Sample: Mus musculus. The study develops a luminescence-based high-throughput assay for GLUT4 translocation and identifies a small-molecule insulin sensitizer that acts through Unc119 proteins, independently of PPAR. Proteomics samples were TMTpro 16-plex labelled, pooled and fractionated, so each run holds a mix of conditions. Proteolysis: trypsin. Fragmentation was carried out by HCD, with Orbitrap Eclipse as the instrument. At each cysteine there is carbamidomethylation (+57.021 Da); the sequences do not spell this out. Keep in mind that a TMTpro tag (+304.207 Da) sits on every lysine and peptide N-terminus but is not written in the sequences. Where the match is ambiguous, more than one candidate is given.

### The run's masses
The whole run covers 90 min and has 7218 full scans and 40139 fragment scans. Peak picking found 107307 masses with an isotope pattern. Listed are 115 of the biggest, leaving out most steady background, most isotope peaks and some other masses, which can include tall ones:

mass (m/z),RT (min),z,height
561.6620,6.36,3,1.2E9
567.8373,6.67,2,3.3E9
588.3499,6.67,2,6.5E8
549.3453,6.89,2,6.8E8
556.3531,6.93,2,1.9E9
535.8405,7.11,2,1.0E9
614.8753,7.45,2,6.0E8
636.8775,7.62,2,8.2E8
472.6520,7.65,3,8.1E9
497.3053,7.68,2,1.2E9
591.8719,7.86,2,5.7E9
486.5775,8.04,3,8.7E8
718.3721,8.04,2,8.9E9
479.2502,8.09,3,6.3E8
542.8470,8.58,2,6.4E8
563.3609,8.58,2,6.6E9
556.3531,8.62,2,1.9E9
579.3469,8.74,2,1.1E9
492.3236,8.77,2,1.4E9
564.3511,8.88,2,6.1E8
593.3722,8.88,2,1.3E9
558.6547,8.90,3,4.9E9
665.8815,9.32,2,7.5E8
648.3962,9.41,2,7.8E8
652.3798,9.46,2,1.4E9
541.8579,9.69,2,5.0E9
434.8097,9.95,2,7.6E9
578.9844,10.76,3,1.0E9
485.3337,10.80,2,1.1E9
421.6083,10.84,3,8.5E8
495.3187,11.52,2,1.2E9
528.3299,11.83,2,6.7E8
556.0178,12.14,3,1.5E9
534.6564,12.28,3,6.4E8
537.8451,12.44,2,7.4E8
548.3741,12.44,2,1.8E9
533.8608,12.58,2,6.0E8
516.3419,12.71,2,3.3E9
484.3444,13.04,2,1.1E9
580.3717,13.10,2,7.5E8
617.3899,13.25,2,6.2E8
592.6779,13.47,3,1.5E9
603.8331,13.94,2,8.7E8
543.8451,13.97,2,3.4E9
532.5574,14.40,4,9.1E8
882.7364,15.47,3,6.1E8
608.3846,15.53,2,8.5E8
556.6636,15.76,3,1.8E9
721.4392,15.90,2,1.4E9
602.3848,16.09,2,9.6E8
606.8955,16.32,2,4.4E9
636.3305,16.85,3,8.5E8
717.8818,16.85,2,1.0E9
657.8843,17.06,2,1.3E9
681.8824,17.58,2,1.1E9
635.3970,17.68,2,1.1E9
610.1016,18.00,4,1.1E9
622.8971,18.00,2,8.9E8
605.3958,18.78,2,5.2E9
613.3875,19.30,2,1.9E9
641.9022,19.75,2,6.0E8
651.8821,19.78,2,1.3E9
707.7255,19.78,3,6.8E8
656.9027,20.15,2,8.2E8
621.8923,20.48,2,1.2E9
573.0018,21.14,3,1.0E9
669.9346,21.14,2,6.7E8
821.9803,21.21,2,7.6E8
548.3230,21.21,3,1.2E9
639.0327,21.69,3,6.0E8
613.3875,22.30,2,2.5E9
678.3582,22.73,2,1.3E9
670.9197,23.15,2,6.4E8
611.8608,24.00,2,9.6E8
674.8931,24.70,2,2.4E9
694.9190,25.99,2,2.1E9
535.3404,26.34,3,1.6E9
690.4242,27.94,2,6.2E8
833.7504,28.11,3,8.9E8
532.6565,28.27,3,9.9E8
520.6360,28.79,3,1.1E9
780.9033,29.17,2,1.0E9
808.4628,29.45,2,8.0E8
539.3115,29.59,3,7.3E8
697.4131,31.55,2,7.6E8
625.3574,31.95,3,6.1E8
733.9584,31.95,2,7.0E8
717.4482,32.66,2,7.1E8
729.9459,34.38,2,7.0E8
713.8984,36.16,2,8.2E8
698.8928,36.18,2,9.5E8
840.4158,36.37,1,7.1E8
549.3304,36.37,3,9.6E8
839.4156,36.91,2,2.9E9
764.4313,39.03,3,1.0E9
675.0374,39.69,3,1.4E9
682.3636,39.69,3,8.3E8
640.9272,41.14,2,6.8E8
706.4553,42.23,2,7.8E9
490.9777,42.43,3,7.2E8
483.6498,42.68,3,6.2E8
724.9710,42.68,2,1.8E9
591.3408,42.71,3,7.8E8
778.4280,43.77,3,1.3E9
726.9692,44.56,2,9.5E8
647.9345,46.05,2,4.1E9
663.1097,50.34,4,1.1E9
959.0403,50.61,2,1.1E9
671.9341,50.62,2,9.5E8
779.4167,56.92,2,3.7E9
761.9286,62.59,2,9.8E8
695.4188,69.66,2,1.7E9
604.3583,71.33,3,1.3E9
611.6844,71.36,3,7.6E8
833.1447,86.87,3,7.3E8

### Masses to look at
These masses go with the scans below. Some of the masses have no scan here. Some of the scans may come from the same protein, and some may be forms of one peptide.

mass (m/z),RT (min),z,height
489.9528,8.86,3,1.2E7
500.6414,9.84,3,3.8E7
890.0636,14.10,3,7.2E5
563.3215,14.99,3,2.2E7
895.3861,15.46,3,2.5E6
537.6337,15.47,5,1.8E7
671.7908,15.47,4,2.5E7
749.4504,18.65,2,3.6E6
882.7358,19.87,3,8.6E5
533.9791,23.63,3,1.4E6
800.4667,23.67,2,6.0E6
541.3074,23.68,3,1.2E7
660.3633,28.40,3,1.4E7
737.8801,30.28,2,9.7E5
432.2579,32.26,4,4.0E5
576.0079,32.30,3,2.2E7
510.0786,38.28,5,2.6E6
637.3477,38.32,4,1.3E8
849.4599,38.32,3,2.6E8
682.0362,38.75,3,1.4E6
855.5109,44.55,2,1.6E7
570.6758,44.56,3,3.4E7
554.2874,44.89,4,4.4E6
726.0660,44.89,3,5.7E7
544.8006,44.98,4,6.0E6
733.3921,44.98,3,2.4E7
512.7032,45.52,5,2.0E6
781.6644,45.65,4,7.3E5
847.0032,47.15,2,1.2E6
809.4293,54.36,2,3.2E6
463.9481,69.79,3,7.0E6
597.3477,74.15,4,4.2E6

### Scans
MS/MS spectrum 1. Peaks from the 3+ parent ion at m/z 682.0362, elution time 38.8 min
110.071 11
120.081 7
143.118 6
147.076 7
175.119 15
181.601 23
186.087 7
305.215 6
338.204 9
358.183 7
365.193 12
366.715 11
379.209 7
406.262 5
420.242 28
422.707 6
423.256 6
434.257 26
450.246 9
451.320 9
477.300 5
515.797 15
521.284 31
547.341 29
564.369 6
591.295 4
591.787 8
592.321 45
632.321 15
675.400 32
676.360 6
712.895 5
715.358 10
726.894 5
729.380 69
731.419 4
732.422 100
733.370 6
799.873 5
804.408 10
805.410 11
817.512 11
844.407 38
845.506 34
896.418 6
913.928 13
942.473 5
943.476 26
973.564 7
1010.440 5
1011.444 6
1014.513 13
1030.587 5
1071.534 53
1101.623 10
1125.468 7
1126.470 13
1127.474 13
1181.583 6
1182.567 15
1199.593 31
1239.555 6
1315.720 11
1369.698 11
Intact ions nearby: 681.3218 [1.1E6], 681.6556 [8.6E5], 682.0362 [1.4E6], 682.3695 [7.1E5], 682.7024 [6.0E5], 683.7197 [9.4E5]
Peak labels:
ion	m/z
y1	175.12
y3	379.21
y4	450.25
y5	521.28
y6	592.32
y7	729.38
y7(2+)	365.19
y8	844.41
y8(2+)	422.71
y9	943.48
y10	1014.51
y11	1071.53
y12	1199.59
y14	1369.70
b1	434.26
b2	547.34
b3	675.40
b4	732.42
b5	845.51
b6	973.56
b7	1030.59
b8	1101.62
b10	1315.72
b11(2+)	726.89
y12-H2O	1181.58
y12-NH3	1182.57
y12-H2O(2+)	591.30
y12-NH3(2+)	591.79
a1	406.26
a5	817.51
prec-NH3(3+)	676.36
int. QG	186.09
immonium H	110.07
immonium F	120.08
whole tag	305.22
Best hit: ELQGIQGAVDHAAAFGR 0.99
From: Glyoxalase domain-containing protein 4 (Glod4, Q9CPV4)

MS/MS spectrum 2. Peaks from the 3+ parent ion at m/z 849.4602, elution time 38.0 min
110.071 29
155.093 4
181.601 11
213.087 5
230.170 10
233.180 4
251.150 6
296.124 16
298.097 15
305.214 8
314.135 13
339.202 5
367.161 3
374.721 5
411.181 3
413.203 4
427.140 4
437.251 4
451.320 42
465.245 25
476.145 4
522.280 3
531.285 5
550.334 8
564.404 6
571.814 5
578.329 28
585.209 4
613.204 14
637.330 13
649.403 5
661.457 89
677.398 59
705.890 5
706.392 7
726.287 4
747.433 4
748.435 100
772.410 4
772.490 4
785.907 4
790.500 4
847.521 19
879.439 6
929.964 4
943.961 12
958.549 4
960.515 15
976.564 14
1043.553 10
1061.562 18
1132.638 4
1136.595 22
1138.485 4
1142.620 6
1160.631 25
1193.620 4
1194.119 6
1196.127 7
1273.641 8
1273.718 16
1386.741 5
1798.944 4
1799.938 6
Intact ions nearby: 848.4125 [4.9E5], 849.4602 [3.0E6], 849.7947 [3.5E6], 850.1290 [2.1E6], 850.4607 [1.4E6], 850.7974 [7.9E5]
Peak labels:
ion	m/z
y1	451.32
y2	564.40
y3	661.46
y4	790.50
y5	847.52
y6	976.56
y7	1136.60
y8(2+)	637.33
y9	1386.74
y13	1798.94
b1	465.25
b2	578.33
b3	677.40
b4	748.44
b6	960.52
b7	1061.56
b8	1160.63
b9	1273.72
b10(2+)	705.89
b11(2+)	785.91
y4-H2O	772.49
y6-H2O	958.55
b7-H2O	1043.55
b8-H2O	1142.62
a1	437.25
a2	550.33
a3	649.40
a8	1132.64
int. PD	213.09
int. IH	251.15
int. PDT-H2O	296.12
int. HC	298.10
int. PDT	314.14
int. IHC	411.18
int. PDTV	413.20
int. HCE	427.14
int. CEGE	476.15
immonium H	110.07
whole tag	305.21
b10(2+)+i	706.39
y13+i	1799.94
Best hit: CIVAPDTVIHCEGEPIK 0.99
From: Transitional endoplasmic reticulum ATPase (Vcp, Q01853)

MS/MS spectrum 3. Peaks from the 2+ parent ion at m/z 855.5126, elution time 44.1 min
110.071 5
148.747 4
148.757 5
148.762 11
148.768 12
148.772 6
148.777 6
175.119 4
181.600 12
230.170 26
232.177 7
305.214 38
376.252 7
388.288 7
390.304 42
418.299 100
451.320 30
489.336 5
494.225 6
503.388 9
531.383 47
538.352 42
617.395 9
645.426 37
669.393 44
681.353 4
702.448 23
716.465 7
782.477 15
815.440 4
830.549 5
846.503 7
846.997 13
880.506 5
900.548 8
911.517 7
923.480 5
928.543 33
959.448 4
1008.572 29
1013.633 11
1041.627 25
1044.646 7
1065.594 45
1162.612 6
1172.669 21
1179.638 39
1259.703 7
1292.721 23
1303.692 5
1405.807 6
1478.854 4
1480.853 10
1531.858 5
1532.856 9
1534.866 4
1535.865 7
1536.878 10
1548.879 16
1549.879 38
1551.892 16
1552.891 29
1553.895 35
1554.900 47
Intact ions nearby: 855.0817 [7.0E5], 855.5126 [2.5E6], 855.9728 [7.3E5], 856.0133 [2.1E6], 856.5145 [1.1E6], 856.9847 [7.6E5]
Peak labels:
ion	m/z
y1	451.32
y2	538.35
y3	669.39
y4	782.48
y5	911.52
y6	1008.57
y7	1065.59
y8	1179.64
y9	1292.72
b1	418.30
b2	531.38
b3	645.43
b4	702.45
b6	928.54
b7	1041.63
b8	1172.67
b9	1259.70
y8-NH3	1162.61
a1	390.30
a2	503.39
a6	900.55
a7	1013.63
prec-H2O(2+)	846.50
prec-NH3(2+)	847.00
whole tag	305.21
Best hit: LINGPEIMSK 0.99
From: Transitional endoplasmic reticulum ATPase (Vcp, Q01853)

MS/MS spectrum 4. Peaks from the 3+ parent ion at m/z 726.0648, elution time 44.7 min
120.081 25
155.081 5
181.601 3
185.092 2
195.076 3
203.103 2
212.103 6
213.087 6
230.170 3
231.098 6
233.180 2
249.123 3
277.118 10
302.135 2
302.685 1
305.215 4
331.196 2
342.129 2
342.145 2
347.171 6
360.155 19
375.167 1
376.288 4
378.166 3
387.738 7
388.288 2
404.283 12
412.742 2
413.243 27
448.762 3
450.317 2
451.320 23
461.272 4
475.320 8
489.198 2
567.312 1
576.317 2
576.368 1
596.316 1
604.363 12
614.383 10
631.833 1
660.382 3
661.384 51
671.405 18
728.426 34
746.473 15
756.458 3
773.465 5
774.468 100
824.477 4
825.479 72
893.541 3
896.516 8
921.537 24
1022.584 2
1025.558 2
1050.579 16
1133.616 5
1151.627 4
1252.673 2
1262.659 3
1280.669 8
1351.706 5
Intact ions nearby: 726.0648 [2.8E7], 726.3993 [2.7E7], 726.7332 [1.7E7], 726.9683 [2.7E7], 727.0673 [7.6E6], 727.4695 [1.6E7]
Peak labels:
ion	m/z
y1	451.32
y2	614.38
y3	671.41
y4	728.43
y5	825.48
y5(2+)	413.24
y6	896.52
y6(2+)	448.76
y7	1025.56
b1	404.28
b2	475.32
b3	604.36
b4	661.38
b5	774.47
b6	921.54
b7	1050.58
b8	1151.63
b9	1280.67
b10	1351.71
b5-H2O	756.46
b8-H2O	1133.62
b9-H2O	1262.66
a1	376.29
a3	576.37
a5	746.47
a6	893.54
a7	1022.58
a9	1252.67
int. PG	155.08
int. ET-CO	203.10
int. PGG	212.10
int. ET-H2O	213.09
int. ET	231.10
int. FE-CO	249.12
int. FE	277.12
int. TEA	302.14
int. FET-H2O	360.16
int. PGGY	375.17
int. FET	378.17
immonium F	120.08
whole tag	305.22
Best hit: VAEGIFETEAPGGYK 0.99
From: Glyoxalase domain-containing protein 4 (Glod4, Q9CPV4)

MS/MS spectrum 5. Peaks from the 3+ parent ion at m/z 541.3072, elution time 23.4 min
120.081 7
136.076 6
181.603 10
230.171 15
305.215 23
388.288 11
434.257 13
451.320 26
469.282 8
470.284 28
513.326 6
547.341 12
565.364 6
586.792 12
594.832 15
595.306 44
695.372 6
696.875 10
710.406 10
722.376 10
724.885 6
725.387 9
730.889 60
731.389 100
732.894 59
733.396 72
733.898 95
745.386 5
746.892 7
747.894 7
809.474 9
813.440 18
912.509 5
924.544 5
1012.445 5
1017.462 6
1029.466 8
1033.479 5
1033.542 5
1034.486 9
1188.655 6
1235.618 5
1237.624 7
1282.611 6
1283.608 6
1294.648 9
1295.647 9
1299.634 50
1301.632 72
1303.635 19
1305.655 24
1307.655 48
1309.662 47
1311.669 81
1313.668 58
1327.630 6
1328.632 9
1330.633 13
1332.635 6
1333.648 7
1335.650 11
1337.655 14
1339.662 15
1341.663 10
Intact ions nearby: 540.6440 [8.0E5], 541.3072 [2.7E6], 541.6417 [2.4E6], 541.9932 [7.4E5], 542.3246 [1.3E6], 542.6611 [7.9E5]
Peak labels:
ion	m/z
y1	451.32
y2	565.36
y4	813.44
y5	912.51
y7	1188.66
y7(2+)	594.83
b1	434.26
b2	547.34
b3	710.41
b4	809.47
immonium Y	136.08
whole tag	305.22
Best hit: ELYVPENK + a sodium ion in place of a proton (+21.982 Da) (site open) 0.40
From: Bifunctional 3'-phosphoadenosine 5'-phosphosulfate synthase 1 (Papss1, Q60967), if the peptide is right

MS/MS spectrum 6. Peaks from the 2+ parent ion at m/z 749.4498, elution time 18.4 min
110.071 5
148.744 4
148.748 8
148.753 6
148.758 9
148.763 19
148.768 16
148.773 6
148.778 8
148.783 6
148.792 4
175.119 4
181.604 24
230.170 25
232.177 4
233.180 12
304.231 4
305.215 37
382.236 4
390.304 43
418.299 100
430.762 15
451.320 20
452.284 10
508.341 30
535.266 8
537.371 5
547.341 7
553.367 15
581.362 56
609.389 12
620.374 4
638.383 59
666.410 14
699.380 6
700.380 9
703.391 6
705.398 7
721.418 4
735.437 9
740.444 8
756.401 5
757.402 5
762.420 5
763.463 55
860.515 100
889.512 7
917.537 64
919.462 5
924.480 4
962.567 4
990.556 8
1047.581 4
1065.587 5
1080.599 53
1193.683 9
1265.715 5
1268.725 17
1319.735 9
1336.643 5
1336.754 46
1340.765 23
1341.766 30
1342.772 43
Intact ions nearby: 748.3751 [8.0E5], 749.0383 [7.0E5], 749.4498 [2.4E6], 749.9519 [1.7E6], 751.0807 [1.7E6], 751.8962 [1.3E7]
Peak labels:
ion	m/z
y1	451.32
y2	508.34
y3	609.39
y4	666.41
y5	763.46
y5(2+)	382.24
y6	860.52
y6(2+)	430.76
y7	917.54
y8	1080.60
b1	418.30
b2	581.36
b3	638.38
b4	735.44
b6	889.51
b7	990.56
b8	1047.58
b3-H2O	620.37
a1	390.30
a2	553.37
a7	962.57
prec-H2O(2+)	740.44
whole tag	305.22
Best hit: LYGPPGTGK 0.99
From: Transitional endoplasmic reticulum ATPase (Vcp, Q01853) (or a close relative)

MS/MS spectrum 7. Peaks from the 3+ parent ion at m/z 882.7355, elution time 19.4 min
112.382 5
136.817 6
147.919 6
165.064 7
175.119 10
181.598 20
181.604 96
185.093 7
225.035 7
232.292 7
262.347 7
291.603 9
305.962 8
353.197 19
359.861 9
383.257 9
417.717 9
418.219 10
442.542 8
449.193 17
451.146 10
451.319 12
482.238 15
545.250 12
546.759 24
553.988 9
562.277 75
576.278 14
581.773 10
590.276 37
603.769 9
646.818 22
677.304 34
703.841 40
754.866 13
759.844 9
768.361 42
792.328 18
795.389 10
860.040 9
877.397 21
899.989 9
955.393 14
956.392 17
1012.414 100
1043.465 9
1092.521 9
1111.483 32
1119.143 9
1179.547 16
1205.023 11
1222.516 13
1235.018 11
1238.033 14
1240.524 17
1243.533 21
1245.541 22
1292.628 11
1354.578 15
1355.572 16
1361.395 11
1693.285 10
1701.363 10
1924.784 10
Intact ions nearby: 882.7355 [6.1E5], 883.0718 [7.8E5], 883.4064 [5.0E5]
Peak labels:
ion	m/z
y1	175.12
y4	449.19
y5	562.28
y6	677.30
y7	792.33
y8	955.39
y9	1012.41
y10	1111.48
y11	1240.52
y12	1354.58
b3(2+)	353.20
b4(2+)	417.72
b5(2+)	482.24
b6	1092.52
b6(2+)	546.76
b7	1179.55
b7(2+)	590.28
b8	1292.63
b8(2+)	646.82
b9(2+)	703.84
b10(2+)	768.36
y5-NH3	545.25
y11-H2O	1222.52
y17-NH3	1924.78
b10-NH3(2+)	759.84
int. GYDD	451.15
b4(2+)+i	418.22
y8+i	956.39
y12+i	1355.57
Best hit: REDEEESLNEVGYDDIGGCR 0.99
From: Transitional endoplasmic reticulum ATPase (Vcp, Q01853)

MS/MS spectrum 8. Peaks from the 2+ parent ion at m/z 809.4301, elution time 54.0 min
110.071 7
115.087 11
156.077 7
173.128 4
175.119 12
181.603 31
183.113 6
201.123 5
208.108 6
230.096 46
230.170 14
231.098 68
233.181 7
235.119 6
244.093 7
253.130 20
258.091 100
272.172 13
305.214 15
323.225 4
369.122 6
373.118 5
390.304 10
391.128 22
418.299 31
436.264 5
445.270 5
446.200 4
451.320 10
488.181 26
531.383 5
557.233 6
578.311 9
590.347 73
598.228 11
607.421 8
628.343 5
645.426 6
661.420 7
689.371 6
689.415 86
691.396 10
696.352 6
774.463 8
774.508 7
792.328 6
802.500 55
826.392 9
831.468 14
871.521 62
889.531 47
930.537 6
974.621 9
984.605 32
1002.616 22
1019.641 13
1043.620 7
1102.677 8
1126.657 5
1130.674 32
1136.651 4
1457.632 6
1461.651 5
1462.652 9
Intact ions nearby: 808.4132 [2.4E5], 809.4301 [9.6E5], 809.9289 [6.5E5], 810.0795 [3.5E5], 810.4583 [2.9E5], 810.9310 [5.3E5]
Peak labels:
ion	m/z
y2	231.10
y3	391.13
y4	488.18
b1	418.30
b3	590.35
b4	689.42
b5	802.50
b6	889.53
b7	1002.62
b8	1130.67
y3-H2O	373.12
y5-H2O	598.23
b6-H2O	871.52
b7-H2O	984.61
a1	390.30
a4	661.42
a5	774.51
a7	974.62
a8	1102.68
int. IS-CO	173.13
int. IS-H2O	183.11
int. IS	201.12
int. PC-CO	230.10
int. PC	258.09
whole tag	305.21
Best hit: LGDVISIQPCPD 0.99
From: Transitional endoplasmic reticulum ATPase (Vcp, Q01853)

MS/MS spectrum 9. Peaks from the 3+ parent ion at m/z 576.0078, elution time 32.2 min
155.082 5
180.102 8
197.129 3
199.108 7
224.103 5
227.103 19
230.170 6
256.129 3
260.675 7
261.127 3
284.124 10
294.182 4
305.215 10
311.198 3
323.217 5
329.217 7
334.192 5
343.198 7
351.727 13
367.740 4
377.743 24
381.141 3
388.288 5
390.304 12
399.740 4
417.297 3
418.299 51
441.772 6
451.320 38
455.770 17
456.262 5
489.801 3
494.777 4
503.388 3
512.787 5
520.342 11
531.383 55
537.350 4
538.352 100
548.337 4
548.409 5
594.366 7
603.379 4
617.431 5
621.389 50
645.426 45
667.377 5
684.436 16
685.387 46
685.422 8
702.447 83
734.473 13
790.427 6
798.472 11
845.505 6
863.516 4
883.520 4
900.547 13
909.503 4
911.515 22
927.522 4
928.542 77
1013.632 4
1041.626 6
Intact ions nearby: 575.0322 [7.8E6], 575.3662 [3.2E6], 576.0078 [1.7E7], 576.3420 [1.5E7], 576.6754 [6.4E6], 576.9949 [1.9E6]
Against scan 3, this peptide measures about 15.99 Da heavier. Recurring here: that scan's b1, b2, b3, b4, b6, b7, y1 and y2. Moved by the same mass: scan 3's y3 to 685.39, y4 to 798.47, y5 to 927.52.
Peak labels:
ion	m/z
y1	451.32
y2	538.35
y3	685.39
y3(2+)	343.20
y4	798.47
y4(2+)	399.74
y5	927.52
y6(2+)	512.79
b1	418.30
b2	531.38
b3	645.43
b4	702.45
b6	928.54
b7	1041.63
y2-H2O	520.34
y2-H2O(2+)	260.68
y3-CH4SO	621.39
y3-H2O	667.38
y3-CH4SO(2+)	311.20
y3-H2O(2+)	334.19
y4-CH4SO	734.47
y4-CH4SO(2+)	367.74
y5-CH4SO	863.52
y5-H2O	909.50
b4-H2O	684.44
b4-NH3	685.42
b6-NH3	911.52
a1	390.30
a2	503.39
a3	617.43
a6	900.55
a7	1013.63
int. GP	155.08
int. PE-CO	199.11
int. PE	227.10
int. IM(ox)	261.13
int. GPE	284.12
whole tag	305.22
Best hit: LINGPEIM(ox)SK 0.99
From: Transitional endoplasmic reticulum ATPase (Vcp, Q01853)

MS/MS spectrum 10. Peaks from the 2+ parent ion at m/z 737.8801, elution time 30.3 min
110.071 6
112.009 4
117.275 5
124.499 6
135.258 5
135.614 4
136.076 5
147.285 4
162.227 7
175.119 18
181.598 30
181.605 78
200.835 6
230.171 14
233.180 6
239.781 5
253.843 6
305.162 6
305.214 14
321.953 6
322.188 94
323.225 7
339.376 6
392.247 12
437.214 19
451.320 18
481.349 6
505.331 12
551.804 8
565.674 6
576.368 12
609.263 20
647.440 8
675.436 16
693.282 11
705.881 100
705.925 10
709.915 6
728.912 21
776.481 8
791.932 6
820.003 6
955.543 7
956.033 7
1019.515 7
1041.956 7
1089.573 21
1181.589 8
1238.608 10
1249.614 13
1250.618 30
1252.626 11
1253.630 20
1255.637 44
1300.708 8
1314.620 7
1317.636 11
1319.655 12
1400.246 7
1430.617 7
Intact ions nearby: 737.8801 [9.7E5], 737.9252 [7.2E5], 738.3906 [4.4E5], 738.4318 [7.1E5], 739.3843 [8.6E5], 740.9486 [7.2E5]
Peak labels:
ion	m/z
y1	175.12
y2	322.19
y3	437.21
b1	392.25
b2	505.33
b3	576.37
b4	675.44
b5	776.48
y2-NH3	305.16
y9-CH4SO	1019.52
b8-CH4SO	1089.57
a4	647.44
prec-CH4SO(2+)	705.88
whole tag	305.21
Best hit: SLAVTM(ox)DDFR 0.99
From: Transitional endoplasmic reticulum ATPase (Vcp, Q01853)

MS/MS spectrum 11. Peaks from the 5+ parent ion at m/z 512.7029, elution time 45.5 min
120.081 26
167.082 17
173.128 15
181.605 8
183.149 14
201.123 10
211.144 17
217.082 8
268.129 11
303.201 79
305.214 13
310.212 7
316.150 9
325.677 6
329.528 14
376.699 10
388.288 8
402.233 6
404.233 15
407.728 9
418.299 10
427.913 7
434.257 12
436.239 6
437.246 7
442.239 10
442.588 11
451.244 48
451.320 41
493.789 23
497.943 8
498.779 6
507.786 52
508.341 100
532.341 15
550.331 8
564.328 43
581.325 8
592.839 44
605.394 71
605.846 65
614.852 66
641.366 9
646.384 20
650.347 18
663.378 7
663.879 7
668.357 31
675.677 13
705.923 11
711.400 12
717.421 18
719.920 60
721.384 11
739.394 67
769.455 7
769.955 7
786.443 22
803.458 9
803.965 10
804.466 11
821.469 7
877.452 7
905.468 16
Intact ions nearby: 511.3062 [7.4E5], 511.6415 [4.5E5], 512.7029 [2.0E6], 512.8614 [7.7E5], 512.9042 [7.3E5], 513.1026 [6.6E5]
Peak labels:
ion	m/z
y1	451.32
y2	508.34
y3	605.39
y3(2+)	303.20
y5	821.47
b4(2+)	407.73
b5(2+)	451.24
b6(2+)	507.79
b7(2+)	564.33
b8(2+)	614.85
b9(2+)	663.38
b9(3+)	442.59
b10(2+)	719.92
b11(2+)	769.46
y5-H2O	803.46
y5-H2O(2+)	402.23
b5-H2O(2+)	442.24
b6-H2O(2+)	498.78
b8-H2O(2+)	605.85
b10-NH3(2+)	711.40
b12-H2O(2+)	803.97
int. SI-CO	173.13
int. PL-CO	183.15
int. SI	201.12
int. PL	211.14
int. ES	217.08
int. PLV	310.21
int. SLD	316.15
whole tag	305.21
b9(2+)+i	663.88
b11(2+)+i	769.96
b12-H2O(2+)+i	804.47
Best hit: RESHSILTPLVSLDTPGK at M+1 0.99
From: Glyoxalase domain-containing protein 4 (Glod4, Q9CPV4)

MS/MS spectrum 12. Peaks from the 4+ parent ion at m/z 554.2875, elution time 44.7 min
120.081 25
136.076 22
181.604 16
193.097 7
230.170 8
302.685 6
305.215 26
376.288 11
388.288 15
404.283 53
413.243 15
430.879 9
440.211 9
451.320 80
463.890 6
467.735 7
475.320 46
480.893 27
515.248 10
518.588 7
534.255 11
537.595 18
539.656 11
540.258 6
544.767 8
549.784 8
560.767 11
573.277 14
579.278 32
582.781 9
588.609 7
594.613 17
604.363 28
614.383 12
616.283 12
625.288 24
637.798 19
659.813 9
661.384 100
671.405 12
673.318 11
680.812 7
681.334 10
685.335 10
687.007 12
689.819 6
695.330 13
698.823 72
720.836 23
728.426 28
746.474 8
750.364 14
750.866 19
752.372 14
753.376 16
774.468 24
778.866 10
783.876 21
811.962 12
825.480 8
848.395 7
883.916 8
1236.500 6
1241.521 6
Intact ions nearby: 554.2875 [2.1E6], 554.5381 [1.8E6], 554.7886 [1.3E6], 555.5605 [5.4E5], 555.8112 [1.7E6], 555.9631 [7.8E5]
Relative to scan 4, the neutral mass is about 37.95 Da heavier. The peaks in common include that scan's b4, b5, y1, y2, y3, y4, y5 and y5(2+).
Peak labels:
ion	m/z
y1	451.32
y2	614.38
y3	671.41
y4	728.43
y5	825.48
y5(2+)	413.24
y8(2+)	582.78
y10(2+)	720.84
b1	404.28
b2	475.32
b3	604.36
b4	661.38
b5	774.47
a1	376.29
a5	746.47
prec-H2O(4+)	549.78
immonium F	120.08
immonium Y	136.08
whole tag	305.22
Best hit: VAEGIFETEAPGGYK plus a calcium ion in place of two protons (+37.947 Da), site not determined 0.90
From: Glyoxalase domain-containing protein 4 (Glod4, Q9CPV4)

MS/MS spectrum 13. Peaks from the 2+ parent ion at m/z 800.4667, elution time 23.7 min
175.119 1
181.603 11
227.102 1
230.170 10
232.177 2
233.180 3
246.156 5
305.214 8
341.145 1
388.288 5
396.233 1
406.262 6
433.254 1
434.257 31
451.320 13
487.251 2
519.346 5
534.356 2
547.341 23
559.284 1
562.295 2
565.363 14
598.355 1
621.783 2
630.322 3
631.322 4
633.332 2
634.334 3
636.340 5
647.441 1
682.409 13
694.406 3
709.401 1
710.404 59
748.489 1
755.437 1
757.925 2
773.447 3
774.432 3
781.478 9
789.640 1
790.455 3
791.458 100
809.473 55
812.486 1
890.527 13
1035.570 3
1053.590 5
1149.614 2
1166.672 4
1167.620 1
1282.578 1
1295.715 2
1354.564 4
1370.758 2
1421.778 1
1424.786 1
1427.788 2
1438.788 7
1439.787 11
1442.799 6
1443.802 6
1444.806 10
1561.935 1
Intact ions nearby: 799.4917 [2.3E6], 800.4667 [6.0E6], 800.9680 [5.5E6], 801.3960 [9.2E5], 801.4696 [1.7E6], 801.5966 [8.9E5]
Peak labels:
ion	m/z
y1	451.32
y2	565.36
y3	694.41
y4	791.46
y4(2+)	396.23
y5	890.53
y6	1053.59
y7	1166.67
b1	434.26
b2	547.34
b3	710.40
b4	809.47
b6	1035.57
b7	1149.61
y4-H2O	773.45
y4-NH3	774.43
a1	406.26
a2	519.35
a3	682.41
a4	781.48
int. PE	227.10
int. PEN	341.15
whole tag	305.21
Best hit: ELYVPENK 0.99
From: Bifunctional 3'-phosphoadenosine 5'-phosphosulfate synthase 1 (Papss1, Q60967)

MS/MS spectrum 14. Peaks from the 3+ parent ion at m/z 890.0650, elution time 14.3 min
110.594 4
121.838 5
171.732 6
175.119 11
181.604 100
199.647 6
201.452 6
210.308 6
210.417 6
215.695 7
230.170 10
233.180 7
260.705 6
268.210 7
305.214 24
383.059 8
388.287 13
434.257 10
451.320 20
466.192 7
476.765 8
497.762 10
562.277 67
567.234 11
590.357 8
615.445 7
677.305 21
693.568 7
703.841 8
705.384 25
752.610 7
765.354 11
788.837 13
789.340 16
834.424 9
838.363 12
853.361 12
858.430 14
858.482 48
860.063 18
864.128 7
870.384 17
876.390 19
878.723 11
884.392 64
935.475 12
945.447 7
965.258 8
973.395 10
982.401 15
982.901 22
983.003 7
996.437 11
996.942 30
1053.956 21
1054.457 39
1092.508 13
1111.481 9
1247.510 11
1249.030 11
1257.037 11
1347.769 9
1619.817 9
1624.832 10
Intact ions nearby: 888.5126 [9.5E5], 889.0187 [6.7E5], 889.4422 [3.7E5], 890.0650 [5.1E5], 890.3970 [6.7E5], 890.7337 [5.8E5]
Compared with scan 7, this peptide measures about 21.99 Da heavier. Shared peaks include scan 7's b6, b9(2+), y1, y5 and y6.
Peak labels:
ion	m/z
y1	175.12
y5	562.28
y6	677.31
y10(2+)	567.23
y14(2+)	788.84
y15(2+)	853.36
y17(2+)	982.40
b2	590.36
b3	705.38
b4	834.42
b6	1092.51
b9(2+)	703.84
b14(2+)	996.44
b15(2+)	1053.96
y17-H2O(2+)	973.40
b5-H2O	945.45
prec-NH3(3+)	884.39
whole tag	305.21
y14(2+)+i	789.34
y17(2+)+i	982.90
b15(2+)+i	1054.46
Best hit: REDEEESLNEVGYDDIGGCR + a sodium ion in place of a proton (+21.982 Da) (site open) 0.90
From: Transitional endoplasmic reticulum ATPase (Vcp, Q01853)

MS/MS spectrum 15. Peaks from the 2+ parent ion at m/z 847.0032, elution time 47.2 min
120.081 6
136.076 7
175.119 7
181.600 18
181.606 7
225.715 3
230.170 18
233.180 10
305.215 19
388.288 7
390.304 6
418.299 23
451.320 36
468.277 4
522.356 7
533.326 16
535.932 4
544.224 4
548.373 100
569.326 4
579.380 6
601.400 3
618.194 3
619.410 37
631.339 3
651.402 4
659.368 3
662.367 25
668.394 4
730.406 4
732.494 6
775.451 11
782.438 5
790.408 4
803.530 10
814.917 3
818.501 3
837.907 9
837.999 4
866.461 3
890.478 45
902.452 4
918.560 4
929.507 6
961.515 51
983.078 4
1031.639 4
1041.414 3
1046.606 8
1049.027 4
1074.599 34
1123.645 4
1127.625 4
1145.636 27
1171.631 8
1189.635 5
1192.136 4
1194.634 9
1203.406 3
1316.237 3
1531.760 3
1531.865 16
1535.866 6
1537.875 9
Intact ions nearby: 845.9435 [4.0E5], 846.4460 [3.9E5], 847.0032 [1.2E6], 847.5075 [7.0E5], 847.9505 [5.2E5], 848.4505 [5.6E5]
Peak labels:
ion	m/z
y1	451.32
y2	548.37
y3	619.41
y4	732.49
y5	803.53
y6	918.56
y7	1031.64
b1	418.30
b2	533.33
b3	662.37
b4	775.45
b5	890.48
b6	961.52
b7	1074.60
b8	1145.64
y3-H2O	601.40
b8-H2O	1127.63
a1	390.30
a7	1046.61
prec-H2O(2+)	838.00
whole tag	305.22
Best hit: IDELDAIAPK 0.99
From: Transitional endoplasmic reticulum ATPase (Vcp, Q01853)

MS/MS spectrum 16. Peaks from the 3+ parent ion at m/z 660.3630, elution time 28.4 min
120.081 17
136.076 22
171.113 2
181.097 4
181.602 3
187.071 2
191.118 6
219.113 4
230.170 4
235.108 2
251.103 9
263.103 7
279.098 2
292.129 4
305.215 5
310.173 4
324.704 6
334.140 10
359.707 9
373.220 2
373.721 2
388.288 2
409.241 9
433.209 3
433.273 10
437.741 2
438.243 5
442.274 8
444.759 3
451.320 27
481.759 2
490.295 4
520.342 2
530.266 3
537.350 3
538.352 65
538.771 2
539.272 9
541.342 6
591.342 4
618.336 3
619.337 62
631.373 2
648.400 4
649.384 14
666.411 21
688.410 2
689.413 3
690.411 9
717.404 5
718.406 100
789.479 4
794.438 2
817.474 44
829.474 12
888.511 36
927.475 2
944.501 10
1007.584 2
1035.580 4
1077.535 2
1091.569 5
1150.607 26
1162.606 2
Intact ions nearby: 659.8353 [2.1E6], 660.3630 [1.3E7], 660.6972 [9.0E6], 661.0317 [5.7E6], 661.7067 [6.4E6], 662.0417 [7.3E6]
Peak labels:
ion	m/z
y1	451.32
y2	538.35
y3	666.41
y4	829.47
y5	944.50
y6	1091.57
y7	1162.61
b1	433.27
b2	490.30
b3	619.34
b4	718.41
b5	817.47
b6	888.51
b7	1035.58
b8	1150.61
y2-H2O	520.34
y3-H2O	648.40
y3-NH3	649.38
y3-H2O(2+)	324.70
y5-NH3	927.48
a3	591.34
a4	690.41
a5	789.48
a7	1007.58
int. VA	171.11
int. GE	187.07
int. AF-CO	191.12
int. AF	219.11
int. FD-CO	235.11
int. DY-CO	251.10
int. FD	263.10
int. DY	279.10
int. YQ	292.13
int. AFD	334.14
int. VAFD	433.21
immonium F	120.08
immonium Y	136.08
whole tag	305.22
Best hit: QGEVVAFDYQSK 0.99
From: Protein LSM12 (Lsm12, Q9D0R8)

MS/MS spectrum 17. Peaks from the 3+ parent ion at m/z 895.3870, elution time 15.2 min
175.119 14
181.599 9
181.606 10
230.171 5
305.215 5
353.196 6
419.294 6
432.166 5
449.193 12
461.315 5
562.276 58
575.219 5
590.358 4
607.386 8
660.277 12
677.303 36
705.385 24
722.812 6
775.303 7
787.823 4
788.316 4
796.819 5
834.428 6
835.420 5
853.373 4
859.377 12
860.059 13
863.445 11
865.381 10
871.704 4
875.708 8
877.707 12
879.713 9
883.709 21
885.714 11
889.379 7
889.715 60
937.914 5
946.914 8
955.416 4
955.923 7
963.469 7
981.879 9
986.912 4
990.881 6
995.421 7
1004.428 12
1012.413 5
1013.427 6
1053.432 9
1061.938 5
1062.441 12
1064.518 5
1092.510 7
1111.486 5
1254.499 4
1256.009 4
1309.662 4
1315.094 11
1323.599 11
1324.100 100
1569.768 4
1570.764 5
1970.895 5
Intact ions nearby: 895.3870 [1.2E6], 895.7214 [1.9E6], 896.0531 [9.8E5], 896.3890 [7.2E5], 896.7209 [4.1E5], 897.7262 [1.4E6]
Compared with scan 7, the neutral mass is about 37.95 Da heavier. Recurring here: scan 7's b3(2+), b6, y1, y4, y5, y6, y9 and y10.
Peak labels:
ion	m/z
y1	175.12
y4	449.19
y5	562.28
y6	677.30
y9	1012.41
y10	1111.49
y14(2+)	796.82
b1	461.32
b2	590.36
b3	705.39
b3(2+)	353.20
b4	834.43
b5	963.47
b6	1092.51
b12(2+)	865.38
b13(2+)	946.91
b14(2+)	1004.43
b15(2+)	1061.94
y4-NH3	432.17
y6-NH3	660.28
y7-NH3	775.30
y14-H2O(2+)	787.82
y14-NH3(2+)	788.32
y17-NH3(2+)	981.88
b13-H2O(2+)	937.91
b14-H2O(2+)	995.42
b15-NH3(2+)	1053.43
a6	1064.52
prec-H2O(3+)	889.38
prec-NH3(3+)	889.72
whole tag	305.22
Best hit: REDEEESLNEVGYDDIGGCR with a potassium ion in place of a proton (+37.956 Da); the site is not settled 0.90
From: Transitional endoplasmic reticulum ATPase (Vcp, Q01853)

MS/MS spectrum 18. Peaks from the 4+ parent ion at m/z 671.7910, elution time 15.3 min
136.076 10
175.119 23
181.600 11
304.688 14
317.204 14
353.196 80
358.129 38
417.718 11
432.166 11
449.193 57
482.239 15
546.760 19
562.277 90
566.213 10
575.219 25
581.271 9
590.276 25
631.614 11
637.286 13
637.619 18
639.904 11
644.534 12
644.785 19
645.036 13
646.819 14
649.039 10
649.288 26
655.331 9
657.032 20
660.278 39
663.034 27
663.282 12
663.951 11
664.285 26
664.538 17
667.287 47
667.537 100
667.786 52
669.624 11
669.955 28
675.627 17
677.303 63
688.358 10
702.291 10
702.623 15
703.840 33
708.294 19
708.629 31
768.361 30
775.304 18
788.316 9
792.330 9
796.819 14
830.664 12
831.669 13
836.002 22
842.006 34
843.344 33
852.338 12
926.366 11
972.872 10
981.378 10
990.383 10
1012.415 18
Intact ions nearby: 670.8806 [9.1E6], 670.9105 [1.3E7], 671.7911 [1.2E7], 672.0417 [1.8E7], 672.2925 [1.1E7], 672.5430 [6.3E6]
Peak labels: none made
Best hit: none found

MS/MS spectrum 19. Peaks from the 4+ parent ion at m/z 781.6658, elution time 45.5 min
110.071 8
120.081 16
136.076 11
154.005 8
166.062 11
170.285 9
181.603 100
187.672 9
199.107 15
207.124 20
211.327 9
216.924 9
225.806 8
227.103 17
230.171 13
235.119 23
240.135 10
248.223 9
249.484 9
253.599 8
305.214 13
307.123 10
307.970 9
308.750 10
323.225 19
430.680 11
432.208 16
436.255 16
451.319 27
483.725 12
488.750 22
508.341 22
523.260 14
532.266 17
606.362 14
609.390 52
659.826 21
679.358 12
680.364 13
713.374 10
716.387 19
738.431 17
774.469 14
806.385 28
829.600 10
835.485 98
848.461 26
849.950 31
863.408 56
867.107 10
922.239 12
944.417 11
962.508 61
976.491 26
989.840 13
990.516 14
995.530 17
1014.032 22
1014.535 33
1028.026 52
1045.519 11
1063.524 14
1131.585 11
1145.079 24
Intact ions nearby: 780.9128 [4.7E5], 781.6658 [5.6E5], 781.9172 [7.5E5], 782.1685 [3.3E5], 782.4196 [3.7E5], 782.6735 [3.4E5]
Peak labels:
ion	m/z
y1	451.32
y2	508.34
y3	609.39
y4	738.43
y5	835.49
y11(2+)	713.37
b1	436.26
b3	606.36
b6	848.46
b7	995.53
b13(2+)	849.95
b16(2+)	962.51
b17(2+)	1028.03
b19(2+)	1145.08
immonium H	110.07
immonium F	120.08
immonium Y	136.08
whole tag	305.21
Best hit: MVAGANFYIVGRDPAGMPHPETGK 0.99
From: Bifunctional 3'-phosphoadenosine 5'-phosphosulfate synthase 1 (Papss1, Q60967)

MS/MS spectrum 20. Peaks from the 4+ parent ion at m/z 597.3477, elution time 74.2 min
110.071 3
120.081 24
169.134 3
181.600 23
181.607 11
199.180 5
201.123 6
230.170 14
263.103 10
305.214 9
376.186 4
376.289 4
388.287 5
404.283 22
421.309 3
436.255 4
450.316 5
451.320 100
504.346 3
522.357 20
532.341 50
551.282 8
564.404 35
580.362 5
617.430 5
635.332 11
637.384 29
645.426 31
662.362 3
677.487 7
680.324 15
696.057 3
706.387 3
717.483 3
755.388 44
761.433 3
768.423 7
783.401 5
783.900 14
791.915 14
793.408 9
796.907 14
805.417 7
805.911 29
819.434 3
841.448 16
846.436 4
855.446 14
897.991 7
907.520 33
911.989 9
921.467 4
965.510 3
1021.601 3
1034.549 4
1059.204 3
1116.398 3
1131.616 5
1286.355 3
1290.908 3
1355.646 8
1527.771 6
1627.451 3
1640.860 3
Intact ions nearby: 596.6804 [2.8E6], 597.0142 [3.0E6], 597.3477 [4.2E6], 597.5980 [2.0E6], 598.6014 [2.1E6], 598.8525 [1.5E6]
Peak labels:
ion	m/z
y1	451.32
y2	564.40
y3	677.49
b1	436.26
b2	551.28
b3	680.32
b4	793.41
b5	921.47
b6	1034.55
b10(2+)	755.39
b11(2+)	805.91
b12(2+)	855.45
b13(2+)	911.99
b11-H2O(2+)	796.91
b12-H2O(2+)	846.44
int. TV	201.12
immonium F	120.08
whole tag	305.21
Best hit: MDELQLFRGDTVLLK 0.99
From: Transitional endoplasmic reticulum ATPase (Vcp, Q01853)

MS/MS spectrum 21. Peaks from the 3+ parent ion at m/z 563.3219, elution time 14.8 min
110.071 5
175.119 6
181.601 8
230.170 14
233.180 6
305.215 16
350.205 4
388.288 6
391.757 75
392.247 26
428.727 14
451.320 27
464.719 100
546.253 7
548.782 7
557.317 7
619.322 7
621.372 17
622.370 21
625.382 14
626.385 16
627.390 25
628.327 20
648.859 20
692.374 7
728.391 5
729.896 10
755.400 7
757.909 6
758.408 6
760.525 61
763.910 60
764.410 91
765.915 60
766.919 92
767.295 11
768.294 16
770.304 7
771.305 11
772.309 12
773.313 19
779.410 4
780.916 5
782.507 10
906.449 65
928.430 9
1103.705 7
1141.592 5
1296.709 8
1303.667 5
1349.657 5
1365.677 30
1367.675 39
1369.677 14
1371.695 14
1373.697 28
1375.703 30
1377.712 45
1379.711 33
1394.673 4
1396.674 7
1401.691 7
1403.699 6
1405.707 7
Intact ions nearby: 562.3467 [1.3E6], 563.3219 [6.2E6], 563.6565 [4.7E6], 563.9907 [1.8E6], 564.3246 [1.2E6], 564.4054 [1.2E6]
Peak labels: none made
Best hit: no reliable match

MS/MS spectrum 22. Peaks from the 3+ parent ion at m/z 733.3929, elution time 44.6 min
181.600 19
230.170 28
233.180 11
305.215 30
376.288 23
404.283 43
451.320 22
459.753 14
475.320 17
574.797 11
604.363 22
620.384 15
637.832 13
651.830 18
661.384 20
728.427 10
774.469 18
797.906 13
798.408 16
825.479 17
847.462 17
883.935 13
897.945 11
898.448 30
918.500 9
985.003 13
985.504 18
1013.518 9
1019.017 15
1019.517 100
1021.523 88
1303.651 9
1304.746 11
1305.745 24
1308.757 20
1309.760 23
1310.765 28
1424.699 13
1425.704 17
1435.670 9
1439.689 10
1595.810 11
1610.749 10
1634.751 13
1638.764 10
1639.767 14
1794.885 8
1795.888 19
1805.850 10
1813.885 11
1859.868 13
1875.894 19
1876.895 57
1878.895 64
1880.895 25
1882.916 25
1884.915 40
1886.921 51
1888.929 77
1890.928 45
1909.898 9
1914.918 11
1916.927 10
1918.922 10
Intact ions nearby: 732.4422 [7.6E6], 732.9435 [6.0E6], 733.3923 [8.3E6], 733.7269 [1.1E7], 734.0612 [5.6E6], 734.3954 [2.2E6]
Peak labels: none made
Best hit: unassigned

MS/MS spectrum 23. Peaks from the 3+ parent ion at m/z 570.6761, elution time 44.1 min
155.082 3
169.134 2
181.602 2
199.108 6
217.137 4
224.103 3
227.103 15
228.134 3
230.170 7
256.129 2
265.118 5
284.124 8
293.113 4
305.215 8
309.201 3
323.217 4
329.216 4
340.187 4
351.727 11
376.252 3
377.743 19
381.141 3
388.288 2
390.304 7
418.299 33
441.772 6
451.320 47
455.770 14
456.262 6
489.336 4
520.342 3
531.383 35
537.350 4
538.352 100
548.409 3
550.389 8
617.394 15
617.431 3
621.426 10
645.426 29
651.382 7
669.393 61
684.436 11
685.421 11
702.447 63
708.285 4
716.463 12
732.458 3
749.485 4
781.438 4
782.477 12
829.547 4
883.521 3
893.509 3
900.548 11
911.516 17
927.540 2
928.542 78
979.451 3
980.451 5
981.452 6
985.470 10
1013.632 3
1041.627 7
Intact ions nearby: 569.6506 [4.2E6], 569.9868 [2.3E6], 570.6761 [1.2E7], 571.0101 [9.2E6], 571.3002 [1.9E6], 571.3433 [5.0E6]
The same neutral mass as scan 3, in a different charge state and at about the same time. The peaks in common include scan 3's b4, b6, b7, y1, y2, y3, y4 and y5.
Peak labels:
ion	m/z
y1	451.32
y2	538.35
y3	669.39
y4	782.48
y5	911.52
y5(2+)	456.26
b1	418.30
b2	531.38
b3	645.43
b4	702.45
b6	928.54
b7	1041.63
y2-H2O	520.34
y3-H2O	651.38
y5-H2O	893.51
b4-H2O	684.44
b4-NH3	685.42
a1	390.30
a3	617.43
a6	900.55
a7	1013.63
int. GP	155.08
int. PE-CO	199.11
int. PE	227.10
int. IN	228.13
int. GPE	284.12
int. PEI	340.19
whole tag	305.22
Best hit: LINGPEIMSK 0.99
From: Transitional endoplasmic reticulum ATPase (Vcp, Q01853)

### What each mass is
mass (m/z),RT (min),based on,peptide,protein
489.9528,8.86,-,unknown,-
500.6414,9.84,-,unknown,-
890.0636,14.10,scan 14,"REDEEESLNEVGYDDIGGCR plus a sodium ion in place of a proton (+21.982 Da), site not determined",Vcp
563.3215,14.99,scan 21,unknown,-
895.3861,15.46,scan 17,REDEEESLNEVGYDDIGGCR with a potassium ion in place of a proton (+37.956 Da); the site is not settled,Vcp
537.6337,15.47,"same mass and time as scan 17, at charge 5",REDEEESLNEVGYDDIGGCR with a potassium ion in place of a proton (+37.956 Da); the site is not settled,Vcp
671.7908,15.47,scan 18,unknown,-
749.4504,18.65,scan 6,LYGPPGTGK,Vcp (or a close relative)
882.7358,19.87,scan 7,REDEEESLNEVGYDDIGGCR,Vcp
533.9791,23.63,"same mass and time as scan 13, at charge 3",ELYVPENK,Papss1
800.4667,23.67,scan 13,ELYVPENK,Papss1
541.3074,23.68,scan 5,"ELYVPENK, carrying a sodium ion in place of a proton (+21.982 Da) at an undetermined site (only a guess)","Papss1, if the peptide is right"
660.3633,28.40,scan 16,QGEVVAFDYQSK,Lsm12
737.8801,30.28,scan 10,SLAVTM(ox)DDFR,Vcp
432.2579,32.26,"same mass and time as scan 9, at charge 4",LINGPEIM(ox)SK,Vcp
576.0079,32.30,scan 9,LINGPEIM(ox)SK,Vcp
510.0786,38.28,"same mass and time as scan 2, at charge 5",CIVAPDTVIHCEGEPIK,Vcp
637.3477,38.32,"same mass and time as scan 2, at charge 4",CIVAPDTVIHCEGEPIK,Vcp
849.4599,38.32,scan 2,CIVAPDTVIHCEGEPIK,Vcp
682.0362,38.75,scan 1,ELQGIQGAVDHAAAFGR,Glod4
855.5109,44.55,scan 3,LINGPEIMSK,Vcp
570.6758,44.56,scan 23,LINGPEIMSK,Vcp
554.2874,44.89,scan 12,VAEGIFETEAPGGYK with a calcium ion in place of two protons (+37.947 Da); the site is not settled,Glod4
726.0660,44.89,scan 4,VAEGIFETEAPGGYK,Glod4
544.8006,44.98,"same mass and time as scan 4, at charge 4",VAEGIFETEAPGGYK,Glod4
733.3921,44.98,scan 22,unknown,-
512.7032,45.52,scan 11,RESHSILTPLVSLDTPGK at M+1,Glod4
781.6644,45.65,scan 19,MVAGANFYIVGRDPAGMPHPETGK,Papss1
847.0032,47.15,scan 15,IDELDAIAPK,Vcp
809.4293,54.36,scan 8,LGDVISIQPCPD,Vcp
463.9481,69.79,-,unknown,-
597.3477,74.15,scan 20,MDELQLFRGDTVLLK,Vcp

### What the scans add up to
- Scans 1, 4, 11 and 12: 3 peptides of Glyoxalase domain-containing protein 4 (Glod4, Q9CPV4). These scans cover residues 110-124, 185-201 and 220-237 of its 298 residues.
- Scans 2, 3, 6, 7, 8, 9, 10, 14, 15, 17, 20 and 23: 8 peptides of Transitional endoplasmic reticulum ATPase (Vcp, Q01853). These scans cover residues 46-60, 96-107, 174-210, 243-251, 268-277, 303-312 and 444-453 of its 806 residues. 1 of the peptides could also come from a close relative.
- Scans 13 and 19: 2 peptides of Bifunctional 3'-phosphoadenosine 5'-phosphosulfate synthase 1 (Papss1, Q60967). These scans cover residues 236-243 and 511-534 of its 624 residues. Scan 5 may belong here too.